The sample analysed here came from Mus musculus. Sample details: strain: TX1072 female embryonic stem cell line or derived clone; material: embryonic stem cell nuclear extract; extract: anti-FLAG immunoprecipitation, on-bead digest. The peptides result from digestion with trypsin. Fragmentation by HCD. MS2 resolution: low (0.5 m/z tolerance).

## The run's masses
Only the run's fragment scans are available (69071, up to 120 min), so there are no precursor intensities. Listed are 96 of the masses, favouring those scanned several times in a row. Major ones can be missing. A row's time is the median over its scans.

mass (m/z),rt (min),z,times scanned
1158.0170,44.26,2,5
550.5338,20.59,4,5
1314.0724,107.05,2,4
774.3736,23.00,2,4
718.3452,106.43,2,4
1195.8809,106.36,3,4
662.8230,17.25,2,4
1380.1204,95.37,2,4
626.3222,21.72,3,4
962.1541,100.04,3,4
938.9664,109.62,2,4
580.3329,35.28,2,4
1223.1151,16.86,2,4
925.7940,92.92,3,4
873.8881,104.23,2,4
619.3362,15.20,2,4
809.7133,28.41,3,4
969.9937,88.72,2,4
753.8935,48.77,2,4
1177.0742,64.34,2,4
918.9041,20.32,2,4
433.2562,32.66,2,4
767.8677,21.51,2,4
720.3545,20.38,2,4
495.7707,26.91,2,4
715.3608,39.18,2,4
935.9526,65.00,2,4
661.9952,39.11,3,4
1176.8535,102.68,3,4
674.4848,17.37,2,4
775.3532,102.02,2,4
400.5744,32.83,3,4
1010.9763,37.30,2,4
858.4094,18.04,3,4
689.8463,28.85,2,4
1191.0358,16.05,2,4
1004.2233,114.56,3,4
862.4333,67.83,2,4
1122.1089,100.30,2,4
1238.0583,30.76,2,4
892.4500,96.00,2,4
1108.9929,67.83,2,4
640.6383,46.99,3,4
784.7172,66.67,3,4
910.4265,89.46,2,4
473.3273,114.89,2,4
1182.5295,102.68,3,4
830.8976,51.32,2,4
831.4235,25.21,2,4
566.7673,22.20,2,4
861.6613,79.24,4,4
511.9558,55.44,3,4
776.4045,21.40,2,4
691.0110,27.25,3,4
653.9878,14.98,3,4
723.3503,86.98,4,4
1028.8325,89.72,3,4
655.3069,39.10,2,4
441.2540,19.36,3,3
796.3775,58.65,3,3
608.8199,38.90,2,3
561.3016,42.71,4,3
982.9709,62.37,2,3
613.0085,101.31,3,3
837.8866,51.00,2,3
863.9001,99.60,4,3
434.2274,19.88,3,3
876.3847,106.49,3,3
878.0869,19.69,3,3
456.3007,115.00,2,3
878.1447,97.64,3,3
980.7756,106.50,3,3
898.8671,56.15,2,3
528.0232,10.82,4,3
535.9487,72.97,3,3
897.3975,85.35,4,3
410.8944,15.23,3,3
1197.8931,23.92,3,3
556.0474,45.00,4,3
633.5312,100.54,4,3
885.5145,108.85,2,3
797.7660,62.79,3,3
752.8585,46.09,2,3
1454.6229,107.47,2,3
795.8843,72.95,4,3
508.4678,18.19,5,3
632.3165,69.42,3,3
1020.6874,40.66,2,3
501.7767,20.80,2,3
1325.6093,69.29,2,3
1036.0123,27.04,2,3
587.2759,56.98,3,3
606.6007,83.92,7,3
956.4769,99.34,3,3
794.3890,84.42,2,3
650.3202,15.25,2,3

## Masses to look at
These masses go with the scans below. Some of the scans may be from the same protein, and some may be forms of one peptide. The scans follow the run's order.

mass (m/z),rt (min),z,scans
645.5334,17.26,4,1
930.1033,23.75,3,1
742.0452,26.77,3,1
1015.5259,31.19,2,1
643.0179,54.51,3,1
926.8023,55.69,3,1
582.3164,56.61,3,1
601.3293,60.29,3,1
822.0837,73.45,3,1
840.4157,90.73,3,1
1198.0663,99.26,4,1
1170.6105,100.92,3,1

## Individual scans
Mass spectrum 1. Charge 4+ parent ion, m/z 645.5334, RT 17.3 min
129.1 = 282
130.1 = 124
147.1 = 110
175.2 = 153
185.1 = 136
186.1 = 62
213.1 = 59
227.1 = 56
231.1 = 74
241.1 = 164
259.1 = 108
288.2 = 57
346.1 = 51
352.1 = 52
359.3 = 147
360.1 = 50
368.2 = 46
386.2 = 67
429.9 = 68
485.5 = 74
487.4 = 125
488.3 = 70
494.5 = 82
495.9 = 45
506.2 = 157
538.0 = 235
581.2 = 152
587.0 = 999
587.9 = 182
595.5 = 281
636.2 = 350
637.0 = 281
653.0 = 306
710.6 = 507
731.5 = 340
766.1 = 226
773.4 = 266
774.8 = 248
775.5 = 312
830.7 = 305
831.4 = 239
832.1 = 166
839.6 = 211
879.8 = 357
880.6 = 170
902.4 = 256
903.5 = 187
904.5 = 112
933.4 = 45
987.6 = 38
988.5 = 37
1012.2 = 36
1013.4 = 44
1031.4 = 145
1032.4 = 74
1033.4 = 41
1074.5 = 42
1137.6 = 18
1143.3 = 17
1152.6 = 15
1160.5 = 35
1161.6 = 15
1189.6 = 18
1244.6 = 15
Peptide call: KGAEEEEEEEDDDSEEEIKAIR
Estimated confidence: 99%
Protein: Dematin (Dmtn, Q9WV69)
Peak labels:
b3^2 129.1
y1 175.2
y2 288.2
y3 359.3
y3 iso1 360.1
b4-H2O 368.2
b4 386.2
y4 487.4
y8^2 494.5
y9^2 538.0
b10^2 581.2
y10^2 595.5
y11^2 653.0
y12^2 710.6
y13-H2O^2 766.1
b7 773.4
y13^2 774.8
y14-H2O^2 830.7
y14^2 839.6
b8 902.4
b8 iso1 903.5
y8 987.6
b9-H2O 1013.4
b9 1031.4
b9 iso1 1032.4
y9 1074.5
b10 1160.5
b10 iso1 1161.6
y10 1189.6

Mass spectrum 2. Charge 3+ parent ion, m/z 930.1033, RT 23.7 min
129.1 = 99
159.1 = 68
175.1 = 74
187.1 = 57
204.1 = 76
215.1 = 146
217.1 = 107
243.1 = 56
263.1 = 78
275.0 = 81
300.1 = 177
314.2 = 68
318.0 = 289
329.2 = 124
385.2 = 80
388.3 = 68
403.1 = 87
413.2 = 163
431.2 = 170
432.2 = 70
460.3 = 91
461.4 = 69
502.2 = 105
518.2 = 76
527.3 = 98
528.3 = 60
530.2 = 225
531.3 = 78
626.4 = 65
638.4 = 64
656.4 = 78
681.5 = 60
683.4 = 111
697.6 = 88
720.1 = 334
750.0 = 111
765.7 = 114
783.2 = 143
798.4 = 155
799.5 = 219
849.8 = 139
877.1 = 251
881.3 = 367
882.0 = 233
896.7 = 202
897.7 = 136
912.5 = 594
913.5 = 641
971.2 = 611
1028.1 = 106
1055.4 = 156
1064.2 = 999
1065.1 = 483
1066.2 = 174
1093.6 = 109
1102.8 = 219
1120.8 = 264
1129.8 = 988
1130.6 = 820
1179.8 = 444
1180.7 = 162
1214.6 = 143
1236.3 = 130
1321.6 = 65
Peptide call: not identified

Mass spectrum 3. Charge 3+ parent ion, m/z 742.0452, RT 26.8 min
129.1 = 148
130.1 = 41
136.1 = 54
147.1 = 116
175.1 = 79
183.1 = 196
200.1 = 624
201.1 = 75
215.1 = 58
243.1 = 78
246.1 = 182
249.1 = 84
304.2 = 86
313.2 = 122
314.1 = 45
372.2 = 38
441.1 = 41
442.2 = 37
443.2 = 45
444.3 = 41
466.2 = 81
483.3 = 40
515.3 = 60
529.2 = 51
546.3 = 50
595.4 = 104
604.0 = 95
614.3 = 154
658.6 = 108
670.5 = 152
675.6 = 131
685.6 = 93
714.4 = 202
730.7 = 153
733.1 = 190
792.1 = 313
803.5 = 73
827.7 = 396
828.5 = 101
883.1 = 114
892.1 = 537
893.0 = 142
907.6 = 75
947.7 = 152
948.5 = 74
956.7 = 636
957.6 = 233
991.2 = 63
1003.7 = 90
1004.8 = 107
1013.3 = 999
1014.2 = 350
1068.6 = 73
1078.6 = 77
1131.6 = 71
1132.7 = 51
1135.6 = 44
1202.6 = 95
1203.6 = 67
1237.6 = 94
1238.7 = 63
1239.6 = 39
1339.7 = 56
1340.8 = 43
Peptide call: AQLEEATAAHAQTVKELEER
Estimated confidence: 99%
Protein: Rootletin (Crocc, Q8CJ40)
Peak labels:
y1 175.1
b2-NH3 183.1
b2 200.1
y2 304.2
b3 313.2
y4-NH3 529.2
y4 546.3
y16^3 595.4
a6 614.3
y11^2 670.5
y18^3 or y5 675.6
y14^2 792.1
y6 803.5
y15^2 827.7
y16-H2O^2 883.1
y16^2 892.1
y17-H2O^2 947.7
y17^2 956.7
y8 1003.7
y18^2 1013.3
y9 1131.6
y9 iso1 1132.7
y10 1202.6
y11 1339.7
y11 iso1 1340.8

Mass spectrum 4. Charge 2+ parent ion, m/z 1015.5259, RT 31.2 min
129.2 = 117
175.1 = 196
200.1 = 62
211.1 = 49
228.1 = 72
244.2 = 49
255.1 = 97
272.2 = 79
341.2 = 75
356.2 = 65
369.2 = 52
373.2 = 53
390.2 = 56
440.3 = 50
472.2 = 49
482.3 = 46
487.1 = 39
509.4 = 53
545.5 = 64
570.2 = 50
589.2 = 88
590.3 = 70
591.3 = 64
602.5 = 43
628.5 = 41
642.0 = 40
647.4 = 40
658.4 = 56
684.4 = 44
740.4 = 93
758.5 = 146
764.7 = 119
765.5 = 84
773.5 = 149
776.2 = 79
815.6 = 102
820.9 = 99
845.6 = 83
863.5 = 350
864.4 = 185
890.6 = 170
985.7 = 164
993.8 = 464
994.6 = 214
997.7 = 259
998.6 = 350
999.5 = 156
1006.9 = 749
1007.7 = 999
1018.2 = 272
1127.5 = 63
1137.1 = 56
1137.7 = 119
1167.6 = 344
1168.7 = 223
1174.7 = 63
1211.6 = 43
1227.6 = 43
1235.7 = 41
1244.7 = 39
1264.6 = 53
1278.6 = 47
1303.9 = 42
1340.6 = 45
Peptide call: RVLIQANQEDNFGTATPR
Estimated confidence: 99%
Protein: Nuclear pore complex protein Nup107 (Nup107, Q8BH74)
Peak labels:
a1 129.2
y1 175.1
a2 228.1
y2-NH3 255.1
y2 272.2
a3 341.2
y3-NH3 356.2
b3 369.2
y3 373.2
b4 482.3
y5 545.5
y6 602.5
y8-H2O 845.6
y8 863.5
y8 iso1 864.4
precursor-H2O^2 1006.9
b10 1167.6
b10 iso1 1168.7
y11 1235.7
b11-NH3 1264.6

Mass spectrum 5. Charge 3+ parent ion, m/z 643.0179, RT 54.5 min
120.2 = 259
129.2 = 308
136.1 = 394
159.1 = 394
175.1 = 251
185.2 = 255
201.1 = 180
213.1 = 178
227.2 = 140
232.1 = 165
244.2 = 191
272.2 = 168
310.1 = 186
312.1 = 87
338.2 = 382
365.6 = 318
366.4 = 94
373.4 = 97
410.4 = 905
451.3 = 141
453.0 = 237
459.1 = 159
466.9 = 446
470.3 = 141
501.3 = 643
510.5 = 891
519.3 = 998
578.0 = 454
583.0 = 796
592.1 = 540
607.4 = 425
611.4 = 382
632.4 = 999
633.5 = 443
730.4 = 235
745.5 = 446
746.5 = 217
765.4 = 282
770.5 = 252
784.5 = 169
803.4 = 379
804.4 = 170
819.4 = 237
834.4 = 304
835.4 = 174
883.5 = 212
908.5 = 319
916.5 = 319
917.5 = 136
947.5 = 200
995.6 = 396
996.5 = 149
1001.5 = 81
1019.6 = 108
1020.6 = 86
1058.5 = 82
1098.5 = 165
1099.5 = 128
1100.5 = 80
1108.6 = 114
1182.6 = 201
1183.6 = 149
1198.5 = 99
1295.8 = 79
Peptide call: SLLRHPDISYILGTEGR
Estimated confidence: 99%
Protein: Nuclear pore complex protein Nup107 (Nup107, Q8BH74)
Peak labels:
imm. Y 136.1
y1 175.1
b2 201.1
y2 232.1
y7^2 373.4
b7^2 410.4
b8^2 466.9
b4 470.3
b9-H2O^2 or y5-H2O 501.3
b9^2 510.5
y5 519.3
b10-H2O^2 583.0
b10^2 592.1
b5 607.4
y6 632.4
y6 iso1 633.5
y7 745.5
y7 iso1 746.5
b7 819.4
y8 908.5
y9 995.6
y9 iso1 996.5
b9-H2O 1001.5
b9 1019.6
b9 iso1 1020.6
y10 1108.6
b10 1182.6
b10 iso1 1183.6
b11 1295.8

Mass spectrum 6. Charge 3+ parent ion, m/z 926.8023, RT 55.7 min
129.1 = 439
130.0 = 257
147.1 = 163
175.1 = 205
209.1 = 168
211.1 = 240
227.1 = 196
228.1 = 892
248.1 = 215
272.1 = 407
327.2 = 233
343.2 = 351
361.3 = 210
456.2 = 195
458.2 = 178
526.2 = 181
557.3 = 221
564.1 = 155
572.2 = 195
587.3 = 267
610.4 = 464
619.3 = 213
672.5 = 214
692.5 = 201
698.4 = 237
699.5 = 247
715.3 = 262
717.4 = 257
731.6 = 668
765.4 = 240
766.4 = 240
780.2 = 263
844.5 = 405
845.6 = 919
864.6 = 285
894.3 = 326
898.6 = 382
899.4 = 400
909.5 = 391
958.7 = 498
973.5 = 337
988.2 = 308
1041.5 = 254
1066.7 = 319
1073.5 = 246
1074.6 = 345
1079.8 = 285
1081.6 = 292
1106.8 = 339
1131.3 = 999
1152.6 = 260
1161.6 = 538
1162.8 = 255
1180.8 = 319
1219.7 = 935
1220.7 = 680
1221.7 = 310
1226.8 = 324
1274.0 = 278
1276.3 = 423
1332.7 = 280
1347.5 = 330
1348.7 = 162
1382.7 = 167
Peptide call: VQVEYKGETKSFYPEEVSSMVLTK
Estimated confidence: 99%
Protein: Heat shock cognate 71 kDa protein (Hspa8, P63017)
Peak labels:
y1-H2O 129.1
y1 147.1
b2-NH3 211.1
b2 228.1
y2 248.1
b3 327.2
y3 361.3
b4 456.2
b5 619.3
y7 or y13^2 765.4
b13^2 780.2
b22^3 844.5
y8 864.6
y17^2 988.2
y11 1219.7
y11 iso1 1220.7
y21^2 1226.8
y22^2 1276.3
y12 1382.7

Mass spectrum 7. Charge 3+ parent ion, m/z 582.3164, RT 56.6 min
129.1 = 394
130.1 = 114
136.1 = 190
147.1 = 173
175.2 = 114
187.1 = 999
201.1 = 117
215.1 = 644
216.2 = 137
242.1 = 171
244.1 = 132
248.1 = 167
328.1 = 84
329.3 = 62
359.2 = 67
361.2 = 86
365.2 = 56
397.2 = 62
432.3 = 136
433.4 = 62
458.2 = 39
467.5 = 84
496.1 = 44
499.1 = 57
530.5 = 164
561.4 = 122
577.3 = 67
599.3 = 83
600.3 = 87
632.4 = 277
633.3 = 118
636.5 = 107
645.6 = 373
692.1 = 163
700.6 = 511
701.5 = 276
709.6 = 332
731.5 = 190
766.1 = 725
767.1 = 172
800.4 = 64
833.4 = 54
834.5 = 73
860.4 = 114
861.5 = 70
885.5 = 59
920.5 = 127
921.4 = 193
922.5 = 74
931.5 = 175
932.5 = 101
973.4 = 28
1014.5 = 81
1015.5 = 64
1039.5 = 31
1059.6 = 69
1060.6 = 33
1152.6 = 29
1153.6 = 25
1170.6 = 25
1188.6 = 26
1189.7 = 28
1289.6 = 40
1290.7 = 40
Peptide call: DVLQTEKAEVAEALTK
Estimated confidence: 99%
Protein: Rootletin (Crocc, Q8CJ40)
Peak labels:
y1-H2O 129.1
y1 147.1
a2 187.1
b2 215.1
y2 248.1
b3 328.1
y3 361.2
y11^3 397.2
y4 432.3
y10^2 530.5
y5 561.4
y6 632.4
y6 iso1 633.3
y12-H2O^2 636.5
y12^2 645.6
y13-H2O^2 700.6
y13^2 709.6
y7 731.5
y14^2 766.1
y8 860.4
y8 iso1 861.5
b8 885.5
y9 931.5
y9 iso1 932.5
b9 1014.5
b9 iso1 1015.5
y10 1059.6
y10 iso1 1060.6
y11-H2O 1170.6
y11 1188.6
y12 1289.6
y12 iso1 1290.7

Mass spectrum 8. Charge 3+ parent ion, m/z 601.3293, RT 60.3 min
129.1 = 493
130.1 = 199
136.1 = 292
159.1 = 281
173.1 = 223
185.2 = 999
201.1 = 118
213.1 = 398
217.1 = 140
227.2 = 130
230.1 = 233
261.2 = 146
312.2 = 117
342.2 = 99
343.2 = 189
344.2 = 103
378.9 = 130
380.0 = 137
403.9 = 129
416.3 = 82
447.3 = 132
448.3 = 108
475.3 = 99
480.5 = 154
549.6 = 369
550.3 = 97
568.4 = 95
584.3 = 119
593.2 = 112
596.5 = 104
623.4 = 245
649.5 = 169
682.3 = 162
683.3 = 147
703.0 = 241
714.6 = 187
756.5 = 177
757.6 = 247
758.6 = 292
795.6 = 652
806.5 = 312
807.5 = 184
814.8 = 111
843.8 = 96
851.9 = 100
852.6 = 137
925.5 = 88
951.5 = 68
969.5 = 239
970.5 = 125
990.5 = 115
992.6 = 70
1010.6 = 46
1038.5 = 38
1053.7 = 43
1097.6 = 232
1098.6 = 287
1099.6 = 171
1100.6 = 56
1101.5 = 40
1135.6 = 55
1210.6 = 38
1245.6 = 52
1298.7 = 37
Peptide call: VLYESLKYPSFTLNK
Estimated confidence: 99%
Protein: NLR family, pyrin domain containing 4F (Nlrp4f, L7N1W9)
Peak labels:
y1-H2O 129.1
imm. Y 136.1
a2 185.2
b2 213.1
y2 261.2
y7^2 403.9
y4 475.3
y9^2 549.6
y11^2 649.5
y13^2 795.6
y7 806.5
y7 iso1 807.5
y14^2 851.9
y8-H2O 951.5
y8 969.5
y8 iso1 970.5
y9 1097.6
y10 1210.6

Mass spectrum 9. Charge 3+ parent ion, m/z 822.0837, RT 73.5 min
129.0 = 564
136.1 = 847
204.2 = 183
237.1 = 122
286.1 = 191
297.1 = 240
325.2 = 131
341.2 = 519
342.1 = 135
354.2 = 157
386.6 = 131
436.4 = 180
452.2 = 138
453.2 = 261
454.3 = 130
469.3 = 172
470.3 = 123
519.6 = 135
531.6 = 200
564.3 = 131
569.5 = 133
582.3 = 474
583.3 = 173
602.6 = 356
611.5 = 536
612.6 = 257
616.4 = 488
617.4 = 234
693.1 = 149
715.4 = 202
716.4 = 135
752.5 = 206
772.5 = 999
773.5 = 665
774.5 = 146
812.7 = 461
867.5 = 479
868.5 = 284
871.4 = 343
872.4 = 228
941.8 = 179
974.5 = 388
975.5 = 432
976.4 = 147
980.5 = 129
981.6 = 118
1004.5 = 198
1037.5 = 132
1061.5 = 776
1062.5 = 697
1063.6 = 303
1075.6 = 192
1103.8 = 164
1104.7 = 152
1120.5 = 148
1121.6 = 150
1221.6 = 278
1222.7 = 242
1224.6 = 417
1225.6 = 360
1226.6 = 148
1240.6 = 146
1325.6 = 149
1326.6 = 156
Peptide call: no reliable match

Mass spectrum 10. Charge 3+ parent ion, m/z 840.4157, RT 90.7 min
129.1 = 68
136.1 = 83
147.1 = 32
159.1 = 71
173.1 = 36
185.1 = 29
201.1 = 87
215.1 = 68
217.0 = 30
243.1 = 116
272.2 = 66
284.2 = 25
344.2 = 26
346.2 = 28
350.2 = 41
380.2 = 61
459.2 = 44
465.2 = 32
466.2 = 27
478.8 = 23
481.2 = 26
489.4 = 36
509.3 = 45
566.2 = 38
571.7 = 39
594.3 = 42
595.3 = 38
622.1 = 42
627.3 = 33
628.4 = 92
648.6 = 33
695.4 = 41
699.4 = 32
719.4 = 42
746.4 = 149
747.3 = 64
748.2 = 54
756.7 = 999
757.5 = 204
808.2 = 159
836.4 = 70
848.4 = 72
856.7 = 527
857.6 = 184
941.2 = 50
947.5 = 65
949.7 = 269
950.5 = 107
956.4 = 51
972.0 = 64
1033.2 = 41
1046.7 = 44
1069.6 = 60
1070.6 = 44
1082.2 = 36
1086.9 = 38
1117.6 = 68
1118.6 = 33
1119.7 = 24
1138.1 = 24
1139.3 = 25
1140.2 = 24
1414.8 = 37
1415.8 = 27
Peptide call: IETDYWPCPPSLAVVETEWRK
Estimated confidence: 99%
Protein: Dematin (Dmtn, Q9WV69)
Peak labels:
y1-H2O 129.1
imm. Y 136.1
y1 147.1
imm. W 159.1
a2 215.1
b2 243.1
b3 344.2
b4 459.2
y3 489.4
a5 594.3
y5 719.4
y13^2 756.7
y14^2 808.2
b15^2 836.4
y6 848.4
y15^2 856.7
y7 947.5
y16^2 949.7
y8 1046.7
y9 1117.6
y9 iso1 1118.6
y19^2 1139.3
y12 1414.8
y12 iso1 1415.8

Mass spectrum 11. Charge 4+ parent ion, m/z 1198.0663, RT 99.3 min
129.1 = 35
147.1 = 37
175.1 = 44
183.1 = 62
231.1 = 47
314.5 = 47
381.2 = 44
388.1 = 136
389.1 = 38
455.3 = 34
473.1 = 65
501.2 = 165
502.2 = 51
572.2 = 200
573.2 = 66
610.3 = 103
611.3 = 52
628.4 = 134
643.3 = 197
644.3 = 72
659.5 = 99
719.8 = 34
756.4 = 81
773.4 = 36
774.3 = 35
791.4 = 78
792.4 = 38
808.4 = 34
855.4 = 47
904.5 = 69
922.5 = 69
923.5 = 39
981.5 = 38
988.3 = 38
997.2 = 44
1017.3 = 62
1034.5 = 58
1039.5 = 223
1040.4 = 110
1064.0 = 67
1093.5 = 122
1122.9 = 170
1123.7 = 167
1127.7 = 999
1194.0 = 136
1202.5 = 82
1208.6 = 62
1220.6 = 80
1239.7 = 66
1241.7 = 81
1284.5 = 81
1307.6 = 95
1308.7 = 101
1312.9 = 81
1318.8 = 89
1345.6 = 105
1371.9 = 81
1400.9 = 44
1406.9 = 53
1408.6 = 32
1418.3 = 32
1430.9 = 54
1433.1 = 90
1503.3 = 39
Peptide call: unidentified

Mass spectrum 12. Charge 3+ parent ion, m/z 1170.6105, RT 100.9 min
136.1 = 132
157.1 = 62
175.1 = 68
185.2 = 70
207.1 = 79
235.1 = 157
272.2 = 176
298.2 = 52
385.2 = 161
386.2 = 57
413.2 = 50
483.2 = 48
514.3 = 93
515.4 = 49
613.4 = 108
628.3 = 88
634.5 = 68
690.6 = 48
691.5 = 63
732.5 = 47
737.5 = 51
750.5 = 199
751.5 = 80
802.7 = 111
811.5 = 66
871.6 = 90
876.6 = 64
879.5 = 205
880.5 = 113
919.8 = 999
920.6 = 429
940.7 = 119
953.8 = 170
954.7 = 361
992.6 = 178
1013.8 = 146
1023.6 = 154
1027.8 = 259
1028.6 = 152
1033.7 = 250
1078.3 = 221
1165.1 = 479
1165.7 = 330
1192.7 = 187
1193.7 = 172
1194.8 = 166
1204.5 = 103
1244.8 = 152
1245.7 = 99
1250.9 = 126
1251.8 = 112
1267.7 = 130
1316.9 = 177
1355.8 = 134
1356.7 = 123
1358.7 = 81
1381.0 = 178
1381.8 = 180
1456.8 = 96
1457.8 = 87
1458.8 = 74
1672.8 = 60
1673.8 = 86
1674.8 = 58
Peptide call: AILDIERPDLMIYEPHFTYSLLEHVELPR
Estimated confidence: 99%
Protein: Dematin (Dmtn, Q9WV69)
Peak labels:
imm. Y 136.1
y1 175.1
b2 185.2
b4^2 207.1
y2 272.2
b3 298.2
y3 385.2
y3 iso1 386.2
b4 413.2
y4 514.3
y5 613.4
b11^2 634.5
y6-H2O 732.5
y6 750.5
y6 iso1 751.5
y13^2 or b20^3 802.7
b7 811.5
b15-H2O^2 876.6
y7 879.5
y7 iso1 880.5
y15^2 919.8
y8 992.6
b9 1023.6
b17^2 1027.8
b18^2 1078.3
y10 1192.7
y10 iso1 1193.7
b21-H2O^2 1250.9
b11 1267.7
y11 1355.8
y11 iso1 1356.7
b23^2 1381.0
y12 1456.8
y12 iso1 1457.8
b14 1672.8

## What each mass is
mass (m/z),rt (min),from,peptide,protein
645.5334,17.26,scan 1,KGAEEEEEEEDDDSEEEIKAIR,Dmtn
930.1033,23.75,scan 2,unknown,-
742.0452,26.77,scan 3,AQLEEATAAHAQTVKELEER,Crocc
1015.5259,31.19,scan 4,RVLIQANQEDNFGTATPR,Nup107
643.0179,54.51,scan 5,SLLRHPDISYILGTEGR,Nup107
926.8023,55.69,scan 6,VQVEYKGETKSFYPEEVSSMVLTK,Hspa8
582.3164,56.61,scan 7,DVLQTEKAEVAEALTK,Crocc
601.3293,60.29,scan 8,VLYESLKYPSFTLNK,Nlrp4f
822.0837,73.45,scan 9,unknown,-
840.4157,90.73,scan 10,IETDYWPCPPSLAVVETEWRK,Dmtn
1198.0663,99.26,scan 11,unknown,-
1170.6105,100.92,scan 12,AILDIERPDLMIYEPHFTYSLLEHVELPR,Dmtn

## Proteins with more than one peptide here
- Scans 1, 10 and 12: 3 peptides of Dematin (Dmtn, Q9WV69). These scans cover residues 52-80, 187-207 and 213-234 of its 405 residues.
- Scans 3 and 7: 2 peptides of Rootletin (Crocc, Q8CJ40). These scans cover residues 698-713 and 1123-1142 of its 2009 residues.
- Scans 4 and 5: 2 peptides of Nuclear pore complex protein Nup107 (Nup107, Q8BH74). These scans cover residues 31-48 and 70-86 of its 926 residues.